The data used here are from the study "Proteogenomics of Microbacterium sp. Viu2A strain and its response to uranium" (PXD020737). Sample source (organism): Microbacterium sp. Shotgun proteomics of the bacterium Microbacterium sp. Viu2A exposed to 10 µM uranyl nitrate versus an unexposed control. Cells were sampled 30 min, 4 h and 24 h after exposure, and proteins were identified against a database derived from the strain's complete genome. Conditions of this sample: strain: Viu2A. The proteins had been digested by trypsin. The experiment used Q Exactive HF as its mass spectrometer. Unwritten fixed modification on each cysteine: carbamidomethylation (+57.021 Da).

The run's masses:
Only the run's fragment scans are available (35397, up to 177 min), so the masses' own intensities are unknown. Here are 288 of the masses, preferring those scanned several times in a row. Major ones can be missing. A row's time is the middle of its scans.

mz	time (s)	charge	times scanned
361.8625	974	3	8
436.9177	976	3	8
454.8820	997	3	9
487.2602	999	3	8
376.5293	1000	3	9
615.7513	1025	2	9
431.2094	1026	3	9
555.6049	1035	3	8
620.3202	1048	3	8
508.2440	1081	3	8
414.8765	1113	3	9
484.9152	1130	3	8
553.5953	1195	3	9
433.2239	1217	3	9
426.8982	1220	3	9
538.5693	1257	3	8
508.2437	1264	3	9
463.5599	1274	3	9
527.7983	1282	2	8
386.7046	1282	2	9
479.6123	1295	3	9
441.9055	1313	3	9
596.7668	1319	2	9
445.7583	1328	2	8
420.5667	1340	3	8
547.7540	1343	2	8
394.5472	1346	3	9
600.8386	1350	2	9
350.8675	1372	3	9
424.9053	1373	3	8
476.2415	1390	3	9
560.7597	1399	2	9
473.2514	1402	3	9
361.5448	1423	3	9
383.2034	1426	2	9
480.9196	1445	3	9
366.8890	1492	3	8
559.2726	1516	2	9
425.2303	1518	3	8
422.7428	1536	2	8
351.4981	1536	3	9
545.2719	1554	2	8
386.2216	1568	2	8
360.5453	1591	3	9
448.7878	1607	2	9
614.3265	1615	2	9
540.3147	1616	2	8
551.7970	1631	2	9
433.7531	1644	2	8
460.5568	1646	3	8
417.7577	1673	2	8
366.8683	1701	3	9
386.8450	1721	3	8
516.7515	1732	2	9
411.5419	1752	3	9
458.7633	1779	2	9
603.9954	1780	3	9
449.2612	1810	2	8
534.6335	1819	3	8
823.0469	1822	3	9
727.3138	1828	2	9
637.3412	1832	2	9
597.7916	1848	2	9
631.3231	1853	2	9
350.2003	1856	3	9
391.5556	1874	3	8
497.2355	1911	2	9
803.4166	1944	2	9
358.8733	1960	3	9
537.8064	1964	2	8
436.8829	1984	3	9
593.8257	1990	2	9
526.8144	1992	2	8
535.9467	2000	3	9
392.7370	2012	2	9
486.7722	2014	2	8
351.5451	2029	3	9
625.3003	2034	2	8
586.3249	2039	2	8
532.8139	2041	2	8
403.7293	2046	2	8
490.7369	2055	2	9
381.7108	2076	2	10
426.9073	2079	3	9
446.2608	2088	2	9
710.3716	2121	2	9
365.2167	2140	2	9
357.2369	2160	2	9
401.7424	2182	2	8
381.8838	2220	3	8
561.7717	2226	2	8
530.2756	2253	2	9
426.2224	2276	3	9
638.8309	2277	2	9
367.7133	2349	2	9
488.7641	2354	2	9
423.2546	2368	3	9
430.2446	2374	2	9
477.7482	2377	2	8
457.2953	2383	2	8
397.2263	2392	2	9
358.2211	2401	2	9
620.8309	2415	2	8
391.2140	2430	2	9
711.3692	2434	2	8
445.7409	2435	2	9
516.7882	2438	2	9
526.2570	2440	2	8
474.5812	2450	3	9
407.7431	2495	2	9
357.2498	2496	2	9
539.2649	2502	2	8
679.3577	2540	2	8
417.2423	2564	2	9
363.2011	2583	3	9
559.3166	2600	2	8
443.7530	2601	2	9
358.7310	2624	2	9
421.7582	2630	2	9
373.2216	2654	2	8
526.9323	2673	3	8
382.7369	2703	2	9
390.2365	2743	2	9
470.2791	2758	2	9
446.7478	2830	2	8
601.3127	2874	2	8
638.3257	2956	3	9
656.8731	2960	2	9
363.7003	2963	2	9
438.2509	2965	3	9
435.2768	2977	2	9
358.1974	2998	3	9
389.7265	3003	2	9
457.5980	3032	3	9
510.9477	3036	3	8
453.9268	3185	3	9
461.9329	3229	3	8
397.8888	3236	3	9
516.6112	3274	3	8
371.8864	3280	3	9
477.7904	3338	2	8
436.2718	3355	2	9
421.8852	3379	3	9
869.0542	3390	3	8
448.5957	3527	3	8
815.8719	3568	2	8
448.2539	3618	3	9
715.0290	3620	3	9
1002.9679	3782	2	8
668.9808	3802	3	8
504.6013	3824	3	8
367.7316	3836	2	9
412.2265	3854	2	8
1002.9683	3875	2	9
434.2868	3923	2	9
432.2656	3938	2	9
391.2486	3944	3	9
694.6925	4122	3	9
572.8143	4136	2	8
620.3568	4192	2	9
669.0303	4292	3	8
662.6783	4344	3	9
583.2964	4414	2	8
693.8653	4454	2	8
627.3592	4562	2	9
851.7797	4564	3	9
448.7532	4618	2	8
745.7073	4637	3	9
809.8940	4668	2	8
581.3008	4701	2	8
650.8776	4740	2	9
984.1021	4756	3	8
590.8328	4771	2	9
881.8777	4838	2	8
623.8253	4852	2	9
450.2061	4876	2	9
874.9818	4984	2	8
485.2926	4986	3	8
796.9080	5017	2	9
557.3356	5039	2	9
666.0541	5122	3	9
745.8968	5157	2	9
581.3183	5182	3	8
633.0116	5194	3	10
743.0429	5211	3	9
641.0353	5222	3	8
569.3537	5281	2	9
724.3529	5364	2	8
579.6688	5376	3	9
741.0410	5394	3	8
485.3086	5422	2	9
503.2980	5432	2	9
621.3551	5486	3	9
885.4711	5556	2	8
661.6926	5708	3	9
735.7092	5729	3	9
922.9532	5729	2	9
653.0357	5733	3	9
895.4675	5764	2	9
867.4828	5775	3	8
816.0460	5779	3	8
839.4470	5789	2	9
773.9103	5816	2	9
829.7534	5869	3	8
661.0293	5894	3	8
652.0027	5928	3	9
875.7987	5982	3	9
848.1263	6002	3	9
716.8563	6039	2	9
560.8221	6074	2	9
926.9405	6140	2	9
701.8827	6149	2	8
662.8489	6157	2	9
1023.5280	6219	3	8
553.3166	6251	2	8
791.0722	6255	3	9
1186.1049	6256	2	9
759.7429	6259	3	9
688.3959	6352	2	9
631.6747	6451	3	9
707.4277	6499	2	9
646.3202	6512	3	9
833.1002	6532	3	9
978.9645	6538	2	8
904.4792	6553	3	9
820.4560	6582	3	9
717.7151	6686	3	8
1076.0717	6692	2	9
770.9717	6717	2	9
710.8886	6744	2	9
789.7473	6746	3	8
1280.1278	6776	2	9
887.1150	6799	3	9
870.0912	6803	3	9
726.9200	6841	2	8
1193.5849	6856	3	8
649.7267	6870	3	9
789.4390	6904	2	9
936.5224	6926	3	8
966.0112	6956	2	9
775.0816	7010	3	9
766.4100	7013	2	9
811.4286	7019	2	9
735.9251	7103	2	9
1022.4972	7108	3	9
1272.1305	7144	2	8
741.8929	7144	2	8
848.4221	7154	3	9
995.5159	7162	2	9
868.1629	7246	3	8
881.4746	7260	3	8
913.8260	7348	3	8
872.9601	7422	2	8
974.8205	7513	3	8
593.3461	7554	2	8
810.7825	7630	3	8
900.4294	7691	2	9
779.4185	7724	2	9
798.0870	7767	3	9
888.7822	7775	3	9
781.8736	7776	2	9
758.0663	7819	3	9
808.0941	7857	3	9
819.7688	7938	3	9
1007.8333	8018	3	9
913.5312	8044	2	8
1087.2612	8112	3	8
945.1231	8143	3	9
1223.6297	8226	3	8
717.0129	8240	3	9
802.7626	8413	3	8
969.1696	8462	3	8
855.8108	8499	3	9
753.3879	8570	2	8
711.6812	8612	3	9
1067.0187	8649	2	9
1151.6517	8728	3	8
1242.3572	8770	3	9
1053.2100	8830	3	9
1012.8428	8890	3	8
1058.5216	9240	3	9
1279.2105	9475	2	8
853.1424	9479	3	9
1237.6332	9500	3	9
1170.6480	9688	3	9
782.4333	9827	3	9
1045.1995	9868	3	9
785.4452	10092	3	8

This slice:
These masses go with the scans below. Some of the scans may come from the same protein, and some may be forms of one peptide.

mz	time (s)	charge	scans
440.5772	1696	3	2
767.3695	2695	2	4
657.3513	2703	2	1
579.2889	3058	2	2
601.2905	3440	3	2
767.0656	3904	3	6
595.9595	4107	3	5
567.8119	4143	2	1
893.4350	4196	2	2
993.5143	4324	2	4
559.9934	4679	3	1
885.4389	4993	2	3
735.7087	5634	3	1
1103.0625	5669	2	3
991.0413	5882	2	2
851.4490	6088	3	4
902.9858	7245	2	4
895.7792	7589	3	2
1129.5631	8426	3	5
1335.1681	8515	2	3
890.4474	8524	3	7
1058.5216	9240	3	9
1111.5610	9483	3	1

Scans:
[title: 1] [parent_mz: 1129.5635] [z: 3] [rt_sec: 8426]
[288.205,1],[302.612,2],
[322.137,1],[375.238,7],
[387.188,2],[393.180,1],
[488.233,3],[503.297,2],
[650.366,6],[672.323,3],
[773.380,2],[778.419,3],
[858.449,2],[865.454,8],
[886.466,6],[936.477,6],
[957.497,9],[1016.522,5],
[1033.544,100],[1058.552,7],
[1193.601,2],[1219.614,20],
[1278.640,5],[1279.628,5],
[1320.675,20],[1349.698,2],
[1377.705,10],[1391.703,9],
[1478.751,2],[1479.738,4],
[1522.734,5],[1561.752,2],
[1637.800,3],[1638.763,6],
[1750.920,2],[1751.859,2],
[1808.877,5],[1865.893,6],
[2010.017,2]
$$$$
Interpretation: GRESLETLATYGVTTGLDMATWPASQFQSLR 99%
Protein: Amidohydrolase (DC432_14890, A0A2T7VZK8, Microbacterium testaceum)
Fragment annotation: 288.205 = y2 | 375.238 = y3 | 387.188 = b7²⁺ | 393.180 = internal ATYG | 503.297 = y4 | 650.366 = y5 | 672.323 = b6 | 773.380 = b7 | 778.419 = y6 | 865.454 = y7 | 886.466 = b8 | 936.477 = y8 | 957.497 = b9 | 1016.522 = y9-NH3 | 1033.544 = y9 | 1058.552 = b10 | 1219.614 = y10 | 1278.640 = b12 | 1320.675 = y11 | 1377.705 = b13 | 1391.703 = y12 | 1478.751 = b14 | 1522.734 = y13 | 1637.800 = y14

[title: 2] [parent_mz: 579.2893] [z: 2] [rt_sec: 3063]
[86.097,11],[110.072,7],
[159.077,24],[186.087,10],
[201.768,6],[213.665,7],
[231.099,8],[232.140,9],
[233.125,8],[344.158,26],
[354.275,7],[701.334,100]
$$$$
Interpretation: ASGQIPGWEGR 90%
Protein: UPF0256 protein (MLI01_14770, A0A4Y4B787, Microbacterium maritypicum)
Fragment annotation: 86.097 = L/I immonium | 159.077 = b2 | 186.087 = internal GQ | 232.140 = y2 | 344.158 = b4 | 701.334 = y6

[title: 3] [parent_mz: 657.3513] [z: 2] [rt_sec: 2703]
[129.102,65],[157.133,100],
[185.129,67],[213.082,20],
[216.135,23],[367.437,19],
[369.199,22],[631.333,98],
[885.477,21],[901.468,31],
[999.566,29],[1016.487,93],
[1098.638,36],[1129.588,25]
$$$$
Interpretation: ALIDNGVYVHGR 90%
Protein: Magnesium and cobalt transport protein CorA (NMQ05_00795, A0ACD4B5Y4, Microbacterium maritypicum)
Fragment annotation: 157.133 = a2 | 185.129 = b2 | 369.199 = y3 | 631.333 = y5 | 901.468 = y8 | 1016.487 = y9 | 1129.588 = y10

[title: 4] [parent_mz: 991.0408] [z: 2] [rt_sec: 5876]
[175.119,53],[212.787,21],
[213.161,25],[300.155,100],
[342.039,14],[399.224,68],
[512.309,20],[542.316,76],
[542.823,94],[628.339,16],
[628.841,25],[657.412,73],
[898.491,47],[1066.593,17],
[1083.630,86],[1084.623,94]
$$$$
Interpretation: ADLVLVDGDPLTDIAAARR 90%
Protein: Amidohydrolase (DC432_14890, A0A2T7VZK8, Microbacterium testaceum)
Fragment annotation: 175.119 = y1 | 213.161 = internal LV | 300.155 = b3 | 399.224 = b4 | 512.309 = b5 | 542.316 = y10²⁺ | 542.823 = y10²⁺ M+1 | 628.339 = y12²⁺ | 628.841 = y12²⁺ M+1 | 657.412 = y6 | 1066.593 = y10-NH3 | 1083.630 = y10

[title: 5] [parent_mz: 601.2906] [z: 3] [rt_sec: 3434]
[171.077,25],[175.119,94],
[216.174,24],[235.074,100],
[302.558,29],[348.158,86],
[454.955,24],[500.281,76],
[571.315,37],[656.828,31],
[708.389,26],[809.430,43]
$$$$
Interpretation: M(ox)SLAAGADM(ox)ITHAPLDR 99%
Protein: Amidohydrolase (DC432_14890, A0A2T7VZK8, Microbacterium testaceum)
Fragment annotation: 171.077 = b2-CH4SO | 175.119 = y1 | 235.074 = b2 | 348.158 = b3 | 500.281 = y4 | 571.315 = y5 | 656.828 = y12²⁺ | 708.389 = y6 | 809.430 = y7

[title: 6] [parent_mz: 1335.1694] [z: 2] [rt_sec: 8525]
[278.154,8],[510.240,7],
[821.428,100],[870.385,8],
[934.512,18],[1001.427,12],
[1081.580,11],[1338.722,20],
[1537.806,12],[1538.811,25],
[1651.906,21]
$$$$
Interpretation: ALDDATAETMLAQGTVFIPTLTMMK 90%
Protein: Amidohydrolase (DC432_14890, A0A2T7VZK8, Microbacterium testaceum)
Fragment annotation: 278.154 = y2 | 510.240 = y4 | 821.428 = y7 | 870.385 = b9-H2O | 934.512 = y8 | 1001.427 = b10-H2O | 1081.580 = y9 | 1338.722 = y12 | 1537.806 = y14

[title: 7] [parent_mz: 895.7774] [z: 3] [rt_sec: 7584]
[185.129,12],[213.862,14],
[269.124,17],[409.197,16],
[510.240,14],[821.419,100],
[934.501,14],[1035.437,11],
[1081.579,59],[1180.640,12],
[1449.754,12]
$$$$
Compared with scan 6, the neutral mass is about 15.99 Da heavier. Shared peaks include that scan's y4, y7, y8 and y9.
Interpretation: ALDDATAETM(ox)LAQGTVFIPTLTMMK 90%
Protein: Amidohydrolase (DC432_14890, A0A2T7VZK8, Microbacterium testaceum)
Fragment annotation: 185.129 = b2 | 409.197 = y3 | 510.240 = y4 | 821.419 = y7 | 934.501 = y8 | 1035.437 = b10 | 1081.579 = y9 | 1180.640 = y10 | 1449.754 = y13-NH3

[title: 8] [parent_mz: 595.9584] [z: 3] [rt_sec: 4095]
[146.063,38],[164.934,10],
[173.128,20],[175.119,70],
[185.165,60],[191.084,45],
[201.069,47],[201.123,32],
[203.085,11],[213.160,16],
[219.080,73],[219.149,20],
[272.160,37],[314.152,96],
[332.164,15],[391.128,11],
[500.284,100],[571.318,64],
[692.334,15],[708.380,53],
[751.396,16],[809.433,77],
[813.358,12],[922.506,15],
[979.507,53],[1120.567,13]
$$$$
Compared with scan 5, this peptide measures about 16.00 Da lighter. The peaks in common include that scan's y1, y4, y5, y6 and y7. Shifted by that mass: that scan's b2 to 219.080, b3 to 332.164.
Interpretation: MSLAAGADM(ox)ITHAPLDR 99%
Protein: Amidohydrolase (DC432_14890, A0A2T7VZK8, Microbacterium testaceum)
Fragment annotation: 173.128 = internal SL-CO | 175.119 = y1 | 191.084 = a2 | 201.069 = b2-H2O | 201.123 = internal SL | 219.080 = b2 | 272.160 = internal SLA | 314.152 = b3-H2O | 332.164 = b3 | 391.128 = internal GADM(ox) | 500.284 = y4 | 571.318 = y5 | 708.380 = y6 | 809.433 = y7 | 922.506 = y8

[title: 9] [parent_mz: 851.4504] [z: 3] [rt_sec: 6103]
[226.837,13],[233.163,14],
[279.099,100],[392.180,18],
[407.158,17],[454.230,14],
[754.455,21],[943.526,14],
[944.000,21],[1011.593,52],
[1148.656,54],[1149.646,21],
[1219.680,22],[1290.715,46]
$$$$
Interpretation: YDLFGAPAVADAAAAHGVTPAQAVLR 90%
Protein: 2,5-diketo-D-gluconic acid reductase (MLI01_06650, A0A4Y4B5M7, Microbacterium maritypicum)
Fragment annotation: 279.099 = b2 | 392.180 = b3 | 454.230 = internal PAVAD | 754.455 = y7 | 943.526 = y20²⁺ | 1011.593 = y10 | 1148.656 = y11 | 1219.680 = y12 | 1290.715 = y13

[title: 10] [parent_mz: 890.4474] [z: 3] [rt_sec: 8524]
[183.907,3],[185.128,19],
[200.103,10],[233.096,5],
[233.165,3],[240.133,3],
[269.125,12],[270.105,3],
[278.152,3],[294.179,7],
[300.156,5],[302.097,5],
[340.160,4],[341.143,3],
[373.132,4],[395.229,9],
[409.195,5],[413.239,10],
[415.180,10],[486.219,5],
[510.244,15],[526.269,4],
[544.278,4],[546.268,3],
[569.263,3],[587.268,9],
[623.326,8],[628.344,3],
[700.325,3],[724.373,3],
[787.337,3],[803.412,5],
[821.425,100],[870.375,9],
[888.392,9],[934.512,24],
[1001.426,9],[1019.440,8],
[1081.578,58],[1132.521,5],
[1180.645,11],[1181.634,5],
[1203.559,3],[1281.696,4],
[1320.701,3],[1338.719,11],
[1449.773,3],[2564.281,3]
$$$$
The same neutral mass as scan 6, in a different charge state and at about the same time. The peaks in common include scan 6's y2, y4, y7, y8, y9 and y12.
Interpretation: ALDDATAETMLAQGTVFIPTLTMMK 99%
Protein: Amidohydrolase (DC432_14890, A0A2T7VZK8, Microbacterium testaceum)
Fragment annotation: 185.128 = b2 | 200.103 = internal AQ | 233.096 = internal TM | 278.152 = y2 | 300.156 = b3 | 302.097 = internal DDA | 409.195 = y3 | 413.239 = internal PTLT | 415.180 = b4 | 486.219 = b5 | 510.244 = y4 | 544.278 = internal PTLTM | 569.263 = b6-H2O | 587.268 = b6 | 623.326 = y5 | 724.373 = y6 | 803.412 = y7-H2O | 821.425 = y7 | 870.375 = b9-H2O | 888.392 = b9 | 934.512 = y8 | 1001.426 = b10-H2O | 1019.440 = b10 | 1081.578 = y9 | 1132.521 = b11 | 1180.645 = y10 | 1203.559 = b12 | 1281.696 = y11 | 1320.701 = y12-H2O | 1338.719 = y12

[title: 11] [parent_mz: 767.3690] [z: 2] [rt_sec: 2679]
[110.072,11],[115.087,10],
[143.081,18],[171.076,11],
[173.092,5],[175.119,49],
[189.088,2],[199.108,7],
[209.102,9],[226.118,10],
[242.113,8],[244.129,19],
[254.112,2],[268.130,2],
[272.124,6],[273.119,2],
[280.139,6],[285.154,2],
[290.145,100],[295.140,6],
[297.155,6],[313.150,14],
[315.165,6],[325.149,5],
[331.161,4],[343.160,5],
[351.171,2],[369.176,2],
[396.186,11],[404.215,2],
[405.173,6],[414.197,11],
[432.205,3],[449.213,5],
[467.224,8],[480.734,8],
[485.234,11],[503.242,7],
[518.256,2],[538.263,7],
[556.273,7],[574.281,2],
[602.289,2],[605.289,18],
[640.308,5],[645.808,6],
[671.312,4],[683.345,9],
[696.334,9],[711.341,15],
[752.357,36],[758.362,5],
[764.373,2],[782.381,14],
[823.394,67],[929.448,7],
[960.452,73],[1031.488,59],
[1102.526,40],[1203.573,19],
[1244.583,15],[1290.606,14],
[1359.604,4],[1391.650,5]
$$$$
Interpretation: AATSTAAHAFSLDDR 99%
Protein: Amidohydrolase (DC432_14890, A0A2T7VZK8, Microbacterium testaceum)
Fragment annotation: 110.072 = H immonium | 115.087 = a2 | 143.081 = b2 | 171.076 = internal TS-H2O | 173.092 = internal AT | 175.119 = y1 | 189.088 = internal TS | 209.102 = internal AH | 226.118 = b3-H2O | 244.129 = b3 | 273.119 = y2-NH3 | 280.139 = internal AAH | 290.145 = y2 | 313.150 = b4-H2O | 331.161 = b4 | 404.215 = a5 | 405.173 = y3 | 414.197 = b5-H2O | 432.205 = b5 | 480.734 = y8²⁺ | 485.234 = b6-H2O | 503.242 = b6 | 518.256 = y4 | 556.273 = b7-H2O | 574.281 = b7 | 602.289 = y11²⁺ | 605.289 = y5 | 645.808 = y12²⁺ | 671.312 = b14-H2O²⁺ | 683.345 = a8 | 696.334 = y13²⁺ | 711.341 = b8 | 752.357 = y6 | 758.362 = precursor-H2O²⁺ | 764.373 = b9-H2O | 782.381 = b9 | 823.394 = y7 | 929.448 = b10 | 960.452 = y8 | 1031.488 = y9 | 1102.526 = y10 | 1203.573 = y11 | 1244.583 = b13 | 1290.606 = y12 | 1391.650 = y13

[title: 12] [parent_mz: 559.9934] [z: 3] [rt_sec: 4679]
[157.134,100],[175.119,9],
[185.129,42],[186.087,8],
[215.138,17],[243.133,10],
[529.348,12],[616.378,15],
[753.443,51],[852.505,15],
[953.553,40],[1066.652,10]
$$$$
Interpretation: AILENALTVHSALVAR 99%
Protein: Magnesium and cobalt transport protein CorA (NMQ05_00795, A0ACD4B5Y4, Microbacterium maritypicum)
Fragment annotation: 157.134 = a2 | 175.119 = y1 | 185.129 = b2 | 186.087 = internal NA | 215.138 = internal LT | 243.133 = internal LE | 529.348 = y5 | 616.378 = y6 | 753.443 = y7 | 852.505 = y8 | 953.553 = y9

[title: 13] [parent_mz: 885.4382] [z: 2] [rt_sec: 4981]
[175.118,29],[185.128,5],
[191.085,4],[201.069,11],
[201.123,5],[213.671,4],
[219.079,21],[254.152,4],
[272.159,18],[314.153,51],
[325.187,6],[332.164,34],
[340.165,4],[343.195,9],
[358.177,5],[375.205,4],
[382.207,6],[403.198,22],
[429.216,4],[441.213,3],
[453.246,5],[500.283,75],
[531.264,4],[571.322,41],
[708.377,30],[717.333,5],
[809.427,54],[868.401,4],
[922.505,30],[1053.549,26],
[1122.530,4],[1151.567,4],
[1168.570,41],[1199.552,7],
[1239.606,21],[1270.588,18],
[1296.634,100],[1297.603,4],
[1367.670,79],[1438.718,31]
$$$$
Compared with scan 8, this peptide measures about 15.99 Da lighter. Recurring here: scan 8's b2, b3, y1, y4, y5, y6, y7 and y8.
Interpretation: MSLAAGADMITHAPLDR 99%
Protein: Amidohydrolase (DC432_14890, A0A2T7VZK8, Microbacterium testaceum)
Fragment annotation: 175.118 = y1 | 185.128 = internal LA | 191.085 = a2 | 201.069 = b2-H2O | 201.123 = internal SL | 219.079 = b2 | 272.159 = internal SLA | 314.153 = b3-H2O | 332.164 = b3 | 343.195 = internal SLAA | 375.205 = a4 | 403.198 = b4 | 453.246 = y8-NH3²⁺ | 500.283 = y4 | 531.264 = b6 | 571.322 = y5 | 708.377 = y6 | 717.333 = b8 | 809.427 = y7 | 922.505 = y8 | 1053.549 = y9 | 1151.567 = y10-NH3 | 1168.570 = y10 | 1199.552 = b12 | 1239.606 = y11 | 1270.588 = b13 | 1296.634 = y12 | 1367.670 = b14 | 1438.718 = y14

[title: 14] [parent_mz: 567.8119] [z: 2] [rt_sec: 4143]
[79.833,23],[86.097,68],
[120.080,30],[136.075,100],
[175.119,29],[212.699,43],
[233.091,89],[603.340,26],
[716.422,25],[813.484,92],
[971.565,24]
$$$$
Interpretation: YSAPIDTVLR 99%
Protein: UPF0256 protein (MLI01_14770, A0A4Y4B787, Microbacterium maritypicum)
Fragment annotation: 86.097 = L/I immonium | 136.075 = Y immonium | 175.119 = y1 | 233.091 = b2-H2O | 603.340 = y5 | 716.422 = y6 | 813.484 = y7 | 971.565 = y9

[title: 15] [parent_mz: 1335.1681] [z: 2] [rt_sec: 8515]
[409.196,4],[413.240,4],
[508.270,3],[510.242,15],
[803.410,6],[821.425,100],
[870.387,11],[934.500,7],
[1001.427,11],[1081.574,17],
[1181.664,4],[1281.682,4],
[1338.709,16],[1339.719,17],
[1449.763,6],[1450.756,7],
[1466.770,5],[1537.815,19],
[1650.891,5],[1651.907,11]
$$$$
The same neutral mass as scan 10, in a different charge state and at about the same time. Recurring here: scan 10's y3, y4, y7, y8, y9, y11 and y12.
Interpretation: ALDDATAETMLAQGTVFIPTLTMMK 90%
Protein: Amidohydrolase (DC432_14890, A0A2T7VZK8, Microbacterium testaceum)
Fragment annotation: 409.196 = y3 | 413.240 = internal PTLT | 510.242 = y4 | 803.410 = y7-H2O | 821.425 = y7 | 870.387 = b9-H2O | 934.500 = y8 | 1001.427 = b10-H2O | 1081.574 = y9 | 1281.682 = y11 | 1338.709 = y12 | 1339.719 = y12 M+1 | 1449.763 = y13-NH3 | 1450.756 = y13-NH3 M+1 | 1466.770 = y13 | 1537.815 = y14 | 1650.891 = y15

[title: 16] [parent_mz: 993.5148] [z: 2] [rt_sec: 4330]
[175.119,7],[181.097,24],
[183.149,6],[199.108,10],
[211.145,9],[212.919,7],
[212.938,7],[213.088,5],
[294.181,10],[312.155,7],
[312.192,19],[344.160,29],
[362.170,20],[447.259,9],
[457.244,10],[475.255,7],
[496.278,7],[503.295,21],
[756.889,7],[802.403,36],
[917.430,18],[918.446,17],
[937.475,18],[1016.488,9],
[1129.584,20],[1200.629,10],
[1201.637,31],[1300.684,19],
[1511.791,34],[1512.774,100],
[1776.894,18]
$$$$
Interpretation: IPTYPDVALVDSPDKAER 99%
Protein: Amidohydrolase (DC432_14890, A0A2T7VZK8, Microbacterium testaceum)
Fragment annotation: 175.119 = y1 | 183.149 = a2 | 211.145 = b2 | 294.181 = b3-H2O | 312.155 = internal PDV | 312.192 = b3 | 344.160 = internal PTY-H2O | 362.170 = internal PTY | 447.259 = a4 | 457.244 = b4-H2O | 475.255 = b4 | 496.278 = internal PDVAL | 503.295 = y4 | 802.403 = y7 | 917.430 = y8 | 1016.488 = y9 | 1129.584 = y10 | 1200.629 = y11 | 1511.791 = y14

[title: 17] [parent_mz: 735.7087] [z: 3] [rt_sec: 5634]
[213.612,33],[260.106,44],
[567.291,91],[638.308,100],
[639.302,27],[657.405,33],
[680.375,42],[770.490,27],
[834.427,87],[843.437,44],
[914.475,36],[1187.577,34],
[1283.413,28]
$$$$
Interpretation: AMHAAGVPVLAGTDAYIGSFTR 90%
Protein: Amidohydrolase (DC432_14890, A0A2T7VZK8, Microbacterium testaceum)
Fragment annotation: 567.291 = y5 | 638.308 = b7 | 680.375 = y6 | 834.427 = b9 | 843.437 = y7 | 914.475 = y8 | 1187.577 = y11

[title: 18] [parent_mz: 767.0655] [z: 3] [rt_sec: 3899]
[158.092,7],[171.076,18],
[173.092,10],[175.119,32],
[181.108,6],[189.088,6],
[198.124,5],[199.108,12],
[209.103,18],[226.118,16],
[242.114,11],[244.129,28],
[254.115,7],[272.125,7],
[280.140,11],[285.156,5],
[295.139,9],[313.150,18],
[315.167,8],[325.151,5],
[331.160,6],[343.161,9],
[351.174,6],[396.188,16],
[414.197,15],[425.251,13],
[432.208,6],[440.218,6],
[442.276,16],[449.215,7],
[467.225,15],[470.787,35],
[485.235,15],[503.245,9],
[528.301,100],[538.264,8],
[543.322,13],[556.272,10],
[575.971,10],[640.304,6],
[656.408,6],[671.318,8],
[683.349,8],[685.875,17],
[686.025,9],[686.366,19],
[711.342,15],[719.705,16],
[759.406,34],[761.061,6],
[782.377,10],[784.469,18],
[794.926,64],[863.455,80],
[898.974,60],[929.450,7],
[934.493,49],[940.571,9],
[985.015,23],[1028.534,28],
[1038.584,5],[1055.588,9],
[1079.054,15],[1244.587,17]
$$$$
Relative to scan 11, this peptide measures about 765.45 Da heavier. Shared peaks include that scan's b4, b5, b6, b8, b9, b10, b13 and y1. Shifted by that mass, divided by the ion's charge: scan 11's y2 to 1055.588 (y10 here), y8²⁺ to 863.455 (y16²⁺ here), y11²⁺ to 985.015 (y19²⁺ here), y12²⁺ to 1028.534 (y20²⁺ here), y13²⁺ to 1079.054 (y21²⁺ here).
Interpretation: AATSTAAHAFSLDDRGAITPGLR 99%
Protein: Amidohydrolase (DC432_14890, A0A2T7VZK8, Microbacterium testaceum)
Fragment annotation: 158.092 = y1-NH3 | 171.076 = internal TS-H2O | 173.092 = internal AT | 175.119 = y1 | 181.108 = internal AH-CO | 189.088 = internal TS | 199.108 = internal TP | 209.103 = internal AH | 226.118 = b3-H2O | 244.129 = b3 | 280.140 = internal AAH | 313.150 = b4-H2O | 331.160 = b4 | 351.174 = internal AAHA | 414.197 = b5-H2O | 425.251 = y4-NH3 | 432.208 = b5 | 442.276 = y4 | 470.787 = y9²⁺ | 485.235 = b6-H2O | 503.245 = b6 | 528.301 = y10²⁺ | 543.322 = y5 | 556.272 = b7-H2O | 656.408 = y6 | 683.349 = a8 | 685.875 = y13²⁺ | 686.025 = y20³⁺ | 711.342 = b8 | 719.705 = y21³⁺ | 759.406 = y14²⁺ | 761.061 = precursor-H2O³⁺ | 782.377 = b9 | 784.469 = y8 | 794.926 = y15²⁺ | 863.455 = y16²⁺ | 898.974 = y17²⁺ | 929.450 = b10 | 934.493 = y18²⁺ | 940.571 = y9 | 985.015 = y19²⁺ | 1028.534 = y20²⁺ | 1055.588 = y10 | 1079.054 = y21²⁺ | 1244.587 = b13

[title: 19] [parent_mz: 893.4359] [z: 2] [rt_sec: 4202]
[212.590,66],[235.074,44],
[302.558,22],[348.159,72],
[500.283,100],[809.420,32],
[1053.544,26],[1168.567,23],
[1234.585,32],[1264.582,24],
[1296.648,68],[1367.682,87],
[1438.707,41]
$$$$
Relative to scan 5, this peptide measures about 15.99 Da lighter. Shared peaks include scan 5's b2, b3, y4 and y7.
Interpretation: M(ox)SLAAGADMITHAPLDR 99%
Protein: Amidohydrolase (DC432_14890, A0A2T7VZK8, Microbacterium testaceum)
Fragment annotation: 235.074 = b2 | 348.159 = b3 | 500.283 = y4 | 809.420 = y7 | 1053.544 = y9 | 1168.567 = y10 | 1296.648 = y12 | 1367.682 = y13 | 1438.707 = y14

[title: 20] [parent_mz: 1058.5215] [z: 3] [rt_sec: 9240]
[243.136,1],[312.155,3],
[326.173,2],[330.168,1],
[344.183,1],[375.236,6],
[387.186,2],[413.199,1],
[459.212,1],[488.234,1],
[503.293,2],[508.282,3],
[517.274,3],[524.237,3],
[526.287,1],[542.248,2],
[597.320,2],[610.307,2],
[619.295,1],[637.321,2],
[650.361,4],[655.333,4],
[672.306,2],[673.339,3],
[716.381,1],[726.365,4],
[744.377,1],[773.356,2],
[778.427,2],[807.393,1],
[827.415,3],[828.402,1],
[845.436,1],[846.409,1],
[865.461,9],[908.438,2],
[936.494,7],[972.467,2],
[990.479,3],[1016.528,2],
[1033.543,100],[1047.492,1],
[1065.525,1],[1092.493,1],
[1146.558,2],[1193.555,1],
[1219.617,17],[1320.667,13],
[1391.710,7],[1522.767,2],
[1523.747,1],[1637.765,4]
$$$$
Relative to scan 1, the neutral mass is about 213.13 Da lighter. The peaks in common include scan 1's y7, y8, y9, y10, y11, y12, y13 and y14. Moved by the same mass: that scan's b8 to 673.339 (b6 here), b9 to 744.377 (b7 here), b10 to 845.436 (b8 here), b12 to 1065.525 (b10 here).
Interpretation: ESLETLATYGVTTGLDMATWPASQFQSLR 99%
Protein: Amidohydrolase (DC432_14890, A0A2T7VZK8, Microbacterium testaceum)
Fragment annotation: 243.136 = internal LE | 312.155 = b3-H2O | 326.173 = internal LET-H2O | 330.168 = b3 | 344.183 = internal LET | 375.236 = y3 | 387.186 = internal TGLD | 459.212 = b4 | 503.293 = y4 | 517.274 = y9²⁺ | 542.248 = b5-H2O | 610.307 = y10²⁺ | 650.361 = y5 | 655.333 = b6-H2O | 673.339 = b6 | 716.381 = a7 | 726.365 = b7-H2O | 744.377 = b7 | 778.427 = y6 | 827.415 = b8-H2O | 845.436 = b8 | 865.461 = y7 | 936.494 = y8 | 990.479 = b9-H2O | 1016.528 = y9-NH3 | 1033.543 = y9 | 1047.492 = b10-H2O | 1065.525 = b10 | 1146.558 = b11-H2O | 1219.617 = y10 | 1320.667 = y11 | 1391.710 = y12 | 1522.767 = y13 | 1637.765 = y14

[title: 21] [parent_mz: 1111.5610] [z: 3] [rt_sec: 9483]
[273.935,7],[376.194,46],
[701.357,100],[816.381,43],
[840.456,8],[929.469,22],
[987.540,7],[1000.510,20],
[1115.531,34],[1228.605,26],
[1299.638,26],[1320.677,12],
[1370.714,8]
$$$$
Interpretation: LRENLDVFGFELTDAEIAAIDALDPLDGSGR 90%
Protein: 2,5-diketo-D-gluconic acid reductase (MLI01_06650, A0A4Y4B5M7, Microbacterium maritypicum)
Fragment annotation: 376.194 = y4 | 701.357 = y7 | 816.381 = y8 | 840.456 = b7 | 929.469 = y9 | 987.540 = b8 | 1000.510 = y10 | 1115.531 = y11 | 1228.605 = y12 | 1299.638 = y13 | 1320.677 = b11 | 1370.714 = y14

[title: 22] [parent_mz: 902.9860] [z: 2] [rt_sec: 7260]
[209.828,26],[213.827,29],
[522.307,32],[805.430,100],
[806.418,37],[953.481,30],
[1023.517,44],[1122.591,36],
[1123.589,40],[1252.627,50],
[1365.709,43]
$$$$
Interpretation: ALNAALEVAFPADSIFR 90%
Protein: Glucose-6-phosphate dehydrogenase (zwf, A0ACD4BAP3, Microbacterium maritypicum)
Fragment annotation: 522.307 = y4 | 805.430 = y7 | 1023.517 = y9 | 1122.591 = y10 | 1123.589 = y10 M+1

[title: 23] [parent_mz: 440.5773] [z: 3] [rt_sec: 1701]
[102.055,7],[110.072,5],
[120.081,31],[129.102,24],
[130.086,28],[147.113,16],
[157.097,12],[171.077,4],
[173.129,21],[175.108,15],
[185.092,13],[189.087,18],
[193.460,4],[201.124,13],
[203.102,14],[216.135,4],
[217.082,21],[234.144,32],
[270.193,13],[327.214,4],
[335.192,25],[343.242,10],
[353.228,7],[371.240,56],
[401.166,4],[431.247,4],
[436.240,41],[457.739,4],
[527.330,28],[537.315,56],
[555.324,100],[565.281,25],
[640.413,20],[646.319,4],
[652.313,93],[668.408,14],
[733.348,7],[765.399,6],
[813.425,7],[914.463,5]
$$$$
Interpretation: RLTPSISETTSK 99%
Protein: Succinate dehydrogenase, cytochrome b556 subunit (sdhC, A0ACD4B9J3, Microbacterium maritypicum)
Fragment annotation: 102.055 = E immonium | 129.102 = y1-H2O | 130.086 = y1-NH3 | 147.113 = y1 | 157.097 = internal PS-CO | 171.077 = internal TS-H2O | 173.129 = internal SI-CO | 175.108 = internal TT-CO | 185.092 = internal PS | 189.087 = internal TS | 201.124 = internal SI | 203.102 = internal TT | 216.135 = y2-H2O | 217.082 = internal SE | 234.144 = y2 | 270.193 = b2 | 335.192 = y3 | 343.242 = a3 | 353.228 = b3-H2O | 371.240 = b3 | 436.240 = y4 | 527.330 = a5 | 537.315 = b5-H2O | 555.324 = b5 | 565.281 = y5 | 640.413 = a6 | 652.313 = y6 | 668.408 = b6 | 765.399 = y7

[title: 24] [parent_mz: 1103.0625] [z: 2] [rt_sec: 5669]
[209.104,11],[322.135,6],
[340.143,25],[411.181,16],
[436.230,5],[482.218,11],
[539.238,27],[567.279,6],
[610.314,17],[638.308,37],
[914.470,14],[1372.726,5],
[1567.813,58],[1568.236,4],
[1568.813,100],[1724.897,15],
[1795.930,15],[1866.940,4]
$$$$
Interpretation: AMHAAGVPVLAGTDAYIGSFTR 90%
Protein: Amidohydrolase (DC432_14890, A0A2T7VZK8, Microbacterium testaceum)
Fragment annotation: 209.104 = internal HA | 322.135 = b3-H2O | 340.143 = b3 | 411.181 = b4 | 482.218 = b5 | 539.238 = b6 | 610.314 = a7 | 638.308 = b7 | 914.470 = y8 | 1567.813 = y15 | 1568.813 = y15 M+1

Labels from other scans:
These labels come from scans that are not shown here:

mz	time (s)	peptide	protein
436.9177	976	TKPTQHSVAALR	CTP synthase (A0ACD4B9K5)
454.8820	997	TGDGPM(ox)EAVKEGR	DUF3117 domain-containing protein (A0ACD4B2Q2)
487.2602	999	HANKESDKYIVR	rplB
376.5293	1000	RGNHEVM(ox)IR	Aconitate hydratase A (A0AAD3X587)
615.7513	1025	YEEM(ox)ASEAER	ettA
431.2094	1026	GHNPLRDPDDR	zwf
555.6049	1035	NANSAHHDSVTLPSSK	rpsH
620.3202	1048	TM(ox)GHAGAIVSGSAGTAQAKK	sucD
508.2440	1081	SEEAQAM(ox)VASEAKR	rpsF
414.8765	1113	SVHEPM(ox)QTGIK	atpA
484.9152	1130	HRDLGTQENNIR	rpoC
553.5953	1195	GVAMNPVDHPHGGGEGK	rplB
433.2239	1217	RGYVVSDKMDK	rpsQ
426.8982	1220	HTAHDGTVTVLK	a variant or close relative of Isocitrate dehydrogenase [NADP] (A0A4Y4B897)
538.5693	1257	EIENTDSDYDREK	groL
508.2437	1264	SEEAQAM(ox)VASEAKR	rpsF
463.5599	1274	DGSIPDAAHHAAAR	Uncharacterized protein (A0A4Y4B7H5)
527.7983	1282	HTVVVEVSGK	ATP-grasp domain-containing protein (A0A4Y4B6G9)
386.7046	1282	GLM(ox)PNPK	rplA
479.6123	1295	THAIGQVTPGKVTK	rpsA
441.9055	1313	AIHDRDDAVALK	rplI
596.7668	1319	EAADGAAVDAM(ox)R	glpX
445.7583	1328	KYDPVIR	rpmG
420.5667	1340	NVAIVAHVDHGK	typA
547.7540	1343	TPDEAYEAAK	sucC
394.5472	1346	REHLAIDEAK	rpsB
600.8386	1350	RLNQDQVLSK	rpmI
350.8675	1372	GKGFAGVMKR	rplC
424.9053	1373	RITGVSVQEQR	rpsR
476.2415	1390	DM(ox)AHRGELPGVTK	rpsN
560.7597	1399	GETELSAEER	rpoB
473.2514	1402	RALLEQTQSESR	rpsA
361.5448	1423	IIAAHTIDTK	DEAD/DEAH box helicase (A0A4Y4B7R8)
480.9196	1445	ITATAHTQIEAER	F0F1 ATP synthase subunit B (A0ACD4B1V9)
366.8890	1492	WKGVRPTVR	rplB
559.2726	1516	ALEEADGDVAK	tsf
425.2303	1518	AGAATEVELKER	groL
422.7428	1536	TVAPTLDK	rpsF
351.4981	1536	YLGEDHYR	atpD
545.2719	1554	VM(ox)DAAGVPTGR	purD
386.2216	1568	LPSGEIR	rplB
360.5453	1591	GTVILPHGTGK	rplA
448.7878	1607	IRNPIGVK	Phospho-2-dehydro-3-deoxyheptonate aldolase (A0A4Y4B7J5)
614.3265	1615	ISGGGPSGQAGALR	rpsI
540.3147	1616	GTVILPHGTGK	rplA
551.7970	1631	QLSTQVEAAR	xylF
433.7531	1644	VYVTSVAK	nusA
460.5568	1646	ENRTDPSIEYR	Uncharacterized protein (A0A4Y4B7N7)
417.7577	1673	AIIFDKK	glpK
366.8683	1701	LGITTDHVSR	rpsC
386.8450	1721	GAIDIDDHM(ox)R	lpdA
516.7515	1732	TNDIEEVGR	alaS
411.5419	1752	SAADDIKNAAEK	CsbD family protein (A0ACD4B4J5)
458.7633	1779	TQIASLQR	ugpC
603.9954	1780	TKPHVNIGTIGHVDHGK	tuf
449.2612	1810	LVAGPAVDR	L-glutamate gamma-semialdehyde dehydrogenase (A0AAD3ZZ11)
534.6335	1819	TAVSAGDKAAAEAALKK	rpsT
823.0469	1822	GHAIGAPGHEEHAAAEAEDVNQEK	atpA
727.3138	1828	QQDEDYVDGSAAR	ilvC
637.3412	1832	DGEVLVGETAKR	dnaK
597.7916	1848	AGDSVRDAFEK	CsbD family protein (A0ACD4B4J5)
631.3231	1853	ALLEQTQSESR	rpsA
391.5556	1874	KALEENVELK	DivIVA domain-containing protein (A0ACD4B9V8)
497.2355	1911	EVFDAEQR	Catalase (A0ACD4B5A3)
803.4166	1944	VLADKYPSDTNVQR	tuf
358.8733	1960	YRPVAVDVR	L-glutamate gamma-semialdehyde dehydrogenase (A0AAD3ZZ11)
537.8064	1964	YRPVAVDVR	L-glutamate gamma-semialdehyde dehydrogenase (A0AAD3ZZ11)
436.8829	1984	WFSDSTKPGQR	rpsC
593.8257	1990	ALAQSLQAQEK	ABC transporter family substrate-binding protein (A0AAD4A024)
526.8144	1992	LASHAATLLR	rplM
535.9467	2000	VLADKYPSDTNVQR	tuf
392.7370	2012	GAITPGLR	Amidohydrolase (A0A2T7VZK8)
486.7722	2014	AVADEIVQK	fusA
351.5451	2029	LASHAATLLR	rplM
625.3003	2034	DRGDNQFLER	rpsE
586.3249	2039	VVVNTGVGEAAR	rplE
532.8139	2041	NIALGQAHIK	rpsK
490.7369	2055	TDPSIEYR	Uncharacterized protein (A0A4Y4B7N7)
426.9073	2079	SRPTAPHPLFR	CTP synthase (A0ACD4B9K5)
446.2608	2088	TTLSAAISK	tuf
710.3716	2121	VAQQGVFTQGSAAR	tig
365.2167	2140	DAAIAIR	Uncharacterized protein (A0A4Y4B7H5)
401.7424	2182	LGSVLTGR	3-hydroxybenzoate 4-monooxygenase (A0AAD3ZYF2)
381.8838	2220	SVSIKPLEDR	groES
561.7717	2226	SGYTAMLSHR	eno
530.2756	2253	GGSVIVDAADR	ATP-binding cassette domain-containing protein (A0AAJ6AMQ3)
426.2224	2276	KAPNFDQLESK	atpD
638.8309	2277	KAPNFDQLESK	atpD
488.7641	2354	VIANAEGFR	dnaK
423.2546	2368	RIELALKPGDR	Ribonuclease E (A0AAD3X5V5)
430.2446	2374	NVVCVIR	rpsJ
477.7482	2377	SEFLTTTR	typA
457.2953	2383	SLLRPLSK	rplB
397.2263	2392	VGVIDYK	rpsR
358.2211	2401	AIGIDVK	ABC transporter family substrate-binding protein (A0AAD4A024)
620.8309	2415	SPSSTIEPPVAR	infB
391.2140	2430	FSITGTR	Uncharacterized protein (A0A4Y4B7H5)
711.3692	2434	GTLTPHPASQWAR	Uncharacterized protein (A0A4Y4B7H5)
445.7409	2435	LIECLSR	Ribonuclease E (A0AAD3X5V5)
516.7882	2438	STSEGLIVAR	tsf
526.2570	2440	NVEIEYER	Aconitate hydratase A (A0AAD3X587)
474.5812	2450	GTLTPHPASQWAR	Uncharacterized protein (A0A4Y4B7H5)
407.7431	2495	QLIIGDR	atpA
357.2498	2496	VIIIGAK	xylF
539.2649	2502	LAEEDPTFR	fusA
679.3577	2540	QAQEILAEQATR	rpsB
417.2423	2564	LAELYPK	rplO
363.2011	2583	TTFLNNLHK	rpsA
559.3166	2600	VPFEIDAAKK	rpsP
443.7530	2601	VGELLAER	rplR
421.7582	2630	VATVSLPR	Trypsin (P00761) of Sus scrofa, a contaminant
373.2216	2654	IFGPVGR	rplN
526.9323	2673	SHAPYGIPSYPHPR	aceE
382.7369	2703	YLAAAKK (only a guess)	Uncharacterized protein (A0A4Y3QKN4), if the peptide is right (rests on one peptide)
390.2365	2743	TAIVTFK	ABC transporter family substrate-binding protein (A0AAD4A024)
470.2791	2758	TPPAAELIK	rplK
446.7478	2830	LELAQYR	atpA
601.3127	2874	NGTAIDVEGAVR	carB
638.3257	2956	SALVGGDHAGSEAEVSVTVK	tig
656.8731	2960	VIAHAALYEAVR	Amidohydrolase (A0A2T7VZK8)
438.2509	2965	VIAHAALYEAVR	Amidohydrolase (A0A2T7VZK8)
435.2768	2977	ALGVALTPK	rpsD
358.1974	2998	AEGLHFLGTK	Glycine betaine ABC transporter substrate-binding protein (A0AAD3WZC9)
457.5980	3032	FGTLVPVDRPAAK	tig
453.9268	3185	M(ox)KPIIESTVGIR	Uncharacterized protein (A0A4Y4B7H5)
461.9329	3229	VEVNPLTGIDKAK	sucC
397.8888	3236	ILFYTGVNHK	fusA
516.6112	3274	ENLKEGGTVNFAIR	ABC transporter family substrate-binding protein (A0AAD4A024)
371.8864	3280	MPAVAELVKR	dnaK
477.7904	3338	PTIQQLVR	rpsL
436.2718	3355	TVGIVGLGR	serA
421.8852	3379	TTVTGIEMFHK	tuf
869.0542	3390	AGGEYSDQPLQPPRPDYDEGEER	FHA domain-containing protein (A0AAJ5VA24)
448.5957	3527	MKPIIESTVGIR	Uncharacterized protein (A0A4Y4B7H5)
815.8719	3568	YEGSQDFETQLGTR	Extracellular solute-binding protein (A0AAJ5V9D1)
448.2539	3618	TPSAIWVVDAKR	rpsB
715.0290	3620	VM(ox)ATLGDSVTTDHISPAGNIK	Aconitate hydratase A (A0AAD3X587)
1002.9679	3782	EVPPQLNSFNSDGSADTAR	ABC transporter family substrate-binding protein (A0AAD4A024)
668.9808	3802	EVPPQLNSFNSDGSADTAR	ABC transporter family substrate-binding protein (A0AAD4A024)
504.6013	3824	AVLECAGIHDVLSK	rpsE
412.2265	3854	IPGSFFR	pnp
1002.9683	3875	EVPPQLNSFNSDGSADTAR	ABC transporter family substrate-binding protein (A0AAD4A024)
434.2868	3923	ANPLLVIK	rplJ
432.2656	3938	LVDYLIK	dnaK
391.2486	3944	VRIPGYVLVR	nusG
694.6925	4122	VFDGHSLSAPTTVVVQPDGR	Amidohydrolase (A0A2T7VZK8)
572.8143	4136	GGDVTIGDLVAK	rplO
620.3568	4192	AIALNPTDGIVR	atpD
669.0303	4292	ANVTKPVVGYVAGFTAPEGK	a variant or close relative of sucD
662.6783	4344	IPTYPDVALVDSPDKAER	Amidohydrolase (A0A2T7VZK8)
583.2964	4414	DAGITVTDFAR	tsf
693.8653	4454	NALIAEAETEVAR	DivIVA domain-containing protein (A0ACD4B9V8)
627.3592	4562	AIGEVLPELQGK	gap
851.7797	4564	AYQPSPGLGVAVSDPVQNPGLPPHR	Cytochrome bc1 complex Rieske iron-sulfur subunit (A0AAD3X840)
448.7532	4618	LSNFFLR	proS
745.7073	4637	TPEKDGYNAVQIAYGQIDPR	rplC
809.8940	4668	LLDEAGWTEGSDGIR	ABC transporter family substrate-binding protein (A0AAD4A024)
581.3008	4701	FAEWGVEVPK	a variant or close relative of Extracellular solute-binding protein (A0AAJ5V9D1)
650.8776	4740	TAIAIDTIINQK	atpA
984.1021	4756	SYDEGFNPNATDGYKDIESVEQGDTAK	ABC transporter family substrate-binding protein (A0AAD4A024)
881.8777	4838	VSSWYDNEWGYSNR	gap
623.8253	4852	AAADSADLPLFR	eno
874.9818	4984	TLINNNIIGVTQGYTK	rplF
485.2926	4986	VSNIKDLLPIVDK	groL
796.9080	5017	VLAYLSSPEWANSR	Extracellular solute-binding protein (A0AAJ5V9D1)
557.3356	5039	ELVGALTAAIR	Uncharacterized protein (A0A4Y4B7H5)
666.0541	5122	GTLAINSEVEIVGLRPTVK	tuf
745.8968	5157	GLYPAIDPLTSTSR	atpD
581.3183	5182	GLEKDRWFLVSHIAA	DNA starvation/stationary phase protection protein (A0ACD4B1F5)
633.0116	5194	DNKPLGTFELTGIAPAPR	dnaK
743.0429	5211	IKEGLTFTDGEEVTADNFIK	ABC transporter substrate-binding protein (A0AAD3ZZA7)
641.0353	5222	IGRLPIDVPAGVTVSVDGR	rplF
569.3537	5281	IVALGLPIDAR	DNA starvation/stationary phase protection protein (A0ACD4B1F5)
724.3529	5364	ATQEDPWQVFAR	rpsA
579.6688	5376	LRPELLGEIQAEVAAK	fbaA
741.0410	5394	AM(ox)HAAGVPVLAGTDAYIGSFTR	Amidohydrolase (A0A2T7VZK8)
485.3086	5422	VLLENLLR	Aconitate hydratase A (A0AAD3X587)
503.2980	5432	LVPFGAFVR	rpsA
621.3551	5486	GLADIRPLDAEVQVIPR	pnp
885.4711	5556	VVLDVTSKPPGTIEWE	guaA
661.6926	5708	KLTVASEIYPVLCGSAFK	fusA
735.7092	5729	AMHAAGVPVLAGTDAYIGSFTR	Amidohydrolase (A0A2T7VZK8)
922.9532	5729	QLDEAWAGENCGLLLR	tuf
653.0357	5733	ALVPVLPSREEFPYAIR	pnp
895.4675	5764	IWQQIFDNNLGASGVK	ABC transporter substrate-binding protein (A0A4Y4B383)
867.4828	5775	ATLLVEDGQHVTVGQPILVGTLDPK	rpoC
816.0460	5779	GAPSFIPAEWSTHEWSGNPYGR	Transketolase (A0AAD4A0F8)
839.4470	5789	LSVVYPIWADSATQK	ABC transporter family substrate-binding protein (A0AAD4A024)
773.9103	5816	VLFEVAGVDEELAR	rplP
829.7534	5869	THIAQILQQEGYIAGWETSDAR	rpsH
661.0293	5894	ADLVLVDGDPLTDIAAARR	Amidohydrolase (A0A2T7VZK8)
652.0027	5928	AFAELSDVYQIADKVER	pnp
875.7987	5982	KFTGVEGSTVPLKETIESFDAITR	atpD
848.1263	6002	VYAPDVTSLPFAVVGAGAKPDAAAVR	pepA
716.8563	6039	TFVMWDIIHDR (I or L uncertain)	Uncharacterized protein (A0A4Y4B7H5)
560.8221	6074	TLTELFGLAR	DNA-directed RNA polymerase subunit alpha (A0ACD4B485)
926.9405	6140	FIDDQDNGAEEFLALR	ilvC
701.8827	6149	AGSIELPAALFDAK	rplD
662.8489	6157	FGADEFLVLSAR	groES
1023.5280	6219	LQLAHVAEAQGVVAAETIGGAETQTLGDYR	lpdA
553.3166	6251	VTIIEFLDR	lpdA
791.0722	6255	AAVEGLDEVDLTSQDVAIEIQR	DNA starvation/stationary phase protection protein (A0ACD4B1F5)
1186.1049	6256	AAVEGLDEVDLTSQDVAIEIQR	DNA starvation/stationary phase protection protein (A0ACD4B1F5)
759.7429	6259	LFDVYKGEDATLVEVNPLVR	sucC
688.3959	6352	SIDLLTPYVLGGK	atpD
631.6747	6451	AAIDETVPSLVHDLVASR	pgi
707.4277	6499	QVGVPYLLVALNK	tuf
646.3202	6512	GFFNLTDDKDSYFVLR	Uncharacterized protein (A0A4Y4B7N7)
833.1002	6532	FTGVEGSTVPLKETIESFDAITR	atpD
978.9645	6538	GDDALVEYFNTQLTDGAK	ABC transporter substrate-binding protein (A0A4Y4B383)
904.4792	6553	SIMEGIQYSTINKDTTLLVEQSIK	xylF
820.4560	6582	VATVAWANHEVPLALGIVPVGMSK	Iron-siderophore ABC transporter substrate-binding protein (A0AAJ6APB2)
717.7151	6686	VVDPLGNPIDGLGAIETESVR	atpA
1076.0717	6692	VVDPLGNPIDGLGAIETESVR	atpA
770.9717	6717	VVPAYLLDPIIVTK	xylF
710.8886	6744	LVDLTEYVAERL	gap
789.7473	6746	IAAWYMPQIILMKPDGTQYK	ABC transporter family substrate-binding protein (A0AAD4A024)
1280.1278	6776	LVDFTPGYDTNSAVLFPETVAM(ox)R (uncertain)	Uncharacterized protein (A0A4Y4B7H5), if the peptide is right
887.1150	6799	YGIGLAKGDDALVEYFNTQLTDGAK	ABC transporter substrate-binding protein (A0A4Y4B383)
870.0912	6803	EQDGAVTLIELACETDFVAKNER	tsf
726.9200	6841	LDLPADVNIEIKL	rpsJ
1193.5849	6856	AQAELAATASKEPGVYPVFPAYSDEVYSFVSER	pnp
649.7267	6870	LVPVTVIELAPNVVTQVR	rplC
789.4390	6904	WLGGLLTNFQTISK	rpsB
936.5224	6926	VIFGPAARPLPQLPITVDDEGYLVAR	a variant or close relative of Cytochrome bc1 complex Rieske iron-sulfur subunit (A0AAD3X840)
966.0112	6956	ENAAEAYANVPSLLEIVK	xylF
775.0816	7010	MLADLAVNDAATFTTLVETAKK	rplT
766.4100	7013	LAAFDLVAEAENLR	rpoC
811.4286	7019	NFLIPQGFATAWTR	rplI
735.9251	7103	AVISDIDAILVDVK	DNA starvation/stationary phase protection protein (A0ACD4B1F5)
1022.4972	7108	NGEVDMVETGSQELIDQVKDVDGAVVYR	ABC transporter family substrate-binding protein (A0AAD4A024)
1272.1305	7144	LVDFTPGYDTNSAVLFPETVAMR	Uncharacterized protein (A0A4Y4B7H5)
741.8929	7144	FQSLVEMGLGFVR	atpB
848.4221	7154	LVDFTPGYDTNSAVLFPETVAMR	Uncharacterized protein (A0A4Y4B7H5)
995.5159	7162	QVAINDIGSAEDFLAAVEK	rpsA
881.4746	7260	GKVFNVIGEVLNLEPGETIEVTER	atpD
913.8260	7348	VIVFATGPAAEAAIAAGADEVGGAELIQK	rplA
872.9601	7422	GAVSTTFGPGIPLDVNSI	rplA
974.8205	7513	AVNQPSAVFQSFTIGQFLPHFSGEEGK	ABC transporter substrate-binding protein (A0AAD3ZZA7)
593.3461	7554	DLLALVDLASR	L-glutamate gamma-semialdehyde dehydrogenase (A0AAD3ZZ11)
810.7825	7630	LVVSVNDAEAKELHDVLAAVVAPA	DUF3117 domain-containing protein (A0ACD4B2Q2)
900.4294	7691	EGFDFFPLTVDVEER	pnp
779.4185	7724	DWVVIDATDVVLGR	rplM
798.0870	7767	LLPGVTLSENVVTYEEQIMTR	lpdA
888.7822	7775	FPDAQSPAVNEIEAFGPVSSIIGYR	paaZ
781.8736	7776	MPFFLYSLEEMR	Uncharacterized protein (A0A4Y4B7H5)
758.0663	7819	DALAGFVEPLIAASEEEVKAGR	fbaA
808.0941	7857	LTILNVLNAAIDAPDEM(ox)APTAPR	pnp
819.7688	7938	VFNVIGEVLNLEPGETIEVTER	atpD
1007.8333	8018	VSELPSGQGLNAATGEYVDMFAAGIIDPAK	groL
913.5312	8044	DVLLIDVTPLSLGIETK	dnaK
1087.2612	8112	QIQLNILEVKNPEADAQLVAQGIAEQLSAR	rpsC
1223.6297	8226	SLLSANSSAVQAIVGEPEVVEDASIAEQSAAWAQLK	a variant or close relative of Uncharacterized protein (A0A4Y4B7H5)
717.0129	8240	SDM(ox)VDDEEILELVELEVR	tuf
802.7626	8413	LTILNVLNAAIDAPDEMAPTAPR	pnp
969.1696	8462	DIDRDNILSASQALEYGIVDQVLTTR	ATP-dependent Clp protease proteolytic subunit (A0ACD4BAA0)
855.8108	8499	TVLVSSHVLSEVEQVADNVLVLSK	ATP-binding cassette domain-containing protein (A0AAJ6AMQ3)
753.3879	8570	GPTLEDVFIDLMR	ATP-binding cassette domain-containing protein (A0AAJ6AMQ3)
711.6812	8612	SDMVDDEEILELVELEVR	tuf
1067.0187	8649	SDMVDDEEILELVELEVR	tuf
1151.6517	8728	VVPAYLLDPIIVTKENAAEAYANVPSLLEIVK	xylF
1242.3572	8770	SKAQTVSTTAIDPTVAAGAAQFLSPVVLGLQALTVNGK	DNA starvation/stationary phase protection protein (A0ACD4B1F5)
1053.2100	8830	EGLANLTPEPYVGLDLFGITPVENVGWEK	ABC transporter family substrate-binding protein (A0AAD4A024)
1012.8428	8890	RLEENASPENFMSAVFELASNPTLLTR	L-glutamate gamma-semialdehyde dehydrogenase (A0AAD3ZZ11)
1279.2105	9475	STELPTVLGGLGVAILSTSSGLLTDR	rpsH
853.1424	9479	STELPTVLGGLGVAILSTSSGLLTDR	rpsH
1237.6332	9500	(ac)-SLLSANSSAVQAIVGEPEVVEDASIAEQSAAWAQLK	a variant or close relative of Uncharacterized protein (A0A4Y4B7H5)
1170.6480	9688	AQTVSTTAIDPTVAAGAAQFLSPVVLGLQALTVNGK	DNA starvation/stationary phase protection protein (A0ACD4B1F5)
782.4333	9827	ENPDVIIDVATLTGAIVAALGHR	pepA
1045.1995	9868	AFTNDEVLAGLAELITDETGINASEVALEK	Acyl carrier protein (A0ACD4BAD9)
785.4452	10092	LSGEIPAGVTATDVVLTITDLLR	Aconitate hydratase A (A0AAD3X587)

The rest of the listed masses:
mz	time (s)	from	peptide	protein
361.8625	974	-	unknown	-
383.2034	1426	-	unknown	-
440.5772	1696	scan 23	RLTPSISETTSK	sdhC
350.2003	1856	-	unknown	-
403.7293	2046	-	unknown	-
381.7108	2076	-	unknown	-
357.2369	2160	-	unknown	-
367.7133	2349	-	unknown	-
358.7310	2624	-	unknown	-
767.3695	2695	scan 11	AATSTAAHAFSLDDR	Amidohydrolase (A0A2T7VZK8)
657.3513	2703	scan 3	ALIDNGVYVHGR	Magnesium and cobalt transport protein CorA (A0ACD4B5Y4)
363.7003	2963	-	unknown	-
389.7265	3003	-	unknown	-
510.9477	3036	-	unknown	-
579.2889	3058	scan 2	ASGQIPGWEGR	UPF0256 protein (A0A4Y4B787)
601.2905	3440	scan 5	M(ox)SLAAGADM(ox)ITHAPLDR	Amidohydrolase (A0A2T7VZK8)
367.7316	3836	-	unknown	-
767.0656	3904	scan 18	AATSTAAHAFSLDDRGAITPGLR	Amidohydrolase (A0A2T7VZK8)
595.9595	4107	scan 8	MSLAAGADM(ox)ITHAPLDR	Amidohydrolase (A0A2T7VZK8)
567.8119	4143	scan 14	YSAPIDTVLR	UPF0256 protein (A0A4Y4B787)
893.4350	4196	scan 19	M(ox)SLAAGADMITHAPLDR	Amidohydrolase (A0A2T7VZK8)
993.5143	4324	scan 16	IPTYPDVALVDSPDKAER	Amidohydrolase (A0A2T7VZK8)
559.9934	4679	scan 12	AILENALTVHSALVAR	Magnesium and cobalt transport protein CorA (A0ACD4B5Y4)
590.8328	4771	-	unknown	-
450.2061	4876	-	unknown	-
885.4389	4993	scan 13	MSLAAGADMITHAPLDR	Amidohydrolase (A0A2T7VZK8)
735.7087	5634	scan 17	AMHAAGVPVLAGTDAYIGSFTR	Amidohydrolase (A0A2T7VZK8)
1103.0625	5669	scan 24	AMHAAGVPVLAGTDAYIGSFTR	Amidohydrolase (A0A2T7VZK8)
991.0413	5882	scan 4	ADLVLVDGDPLTDIAAARR	Amidohydrolase (A0A2T7VZK8)
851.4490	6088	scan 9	YDLFGAPAVADAAAAHGVTPAQAVLR	2,5-diketo-D-gluconic acid reductase (A0A4Y4B5M7)
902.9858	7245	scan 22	ALNAALEVAFPADSIFR	zwf
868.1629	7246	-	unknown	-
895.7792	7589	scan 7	ALDDATAETM(ox)LAQGTVFIPTLTMMK	Amidohydrolase (A0A2T7VZK8)
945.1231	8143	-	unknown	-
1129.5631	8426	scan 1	GRESLETLATYGVTTGLDMATWPASQFQSLR	Amidohydrolase (A0A2T7VZK8)
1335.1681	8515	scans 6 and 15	ALDDATAETMLAQGTVFIPTLTMMK	Amidohydrolase (A0A2T7VZK8)
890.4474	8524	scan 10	ALDDATAETMLAQGTVFIPTLTMMK	Amidohydrolase (A0A2T7VZK8)
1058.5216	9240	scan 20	ESLETLATYGVTTGLDMATWPASQFQSLR	Amidohydrolase (A0A2T7VZK8)
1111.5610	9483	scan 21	LRENLDVFGFELTDAEIAAIDALDPLDGSGR	2,5-diketo-D-gluconic acid reductase (A0A4Y4B5M7)

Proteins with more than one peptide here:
- Scans 1, 4, 5, 6, 7, 8, 10, 11, 13, 15, 16, 17, 18, 19, 20 and 24: 9 peptides of Amidohydrolase (DC432_14890, A0A2T7VZK8, Microbacterium testaceum). These scans cover residues 74-104, 129-146, 199-240, 265-286 and 336-377 of its 388 residues.
- Scans 2 and 14: 2 peptides of UPF0256 protein (MLI01_14770, A0A4Y4B787, Microbacterium maritypicum). These scans cover residues 207-217 and 338-347 of its 434 residues.
- Scans 3 and 12: 2 peptides of Magnesium and cobalt transport protein CorA (NMQ05_00795, A0ACD4B5Y4, Microbacterium maritypicum). These scans cover residues 2-13 and 246-261 of its 334 residues.
- Scans 9 and 21: 2 peptides of 2,5-diketo-D-gluconic acid reductase (MLI01_06650, A0A4Y4B5M7, Microbacterium maritypicum). These scans cover residues 195-220 and 239-269 of its 278 residues.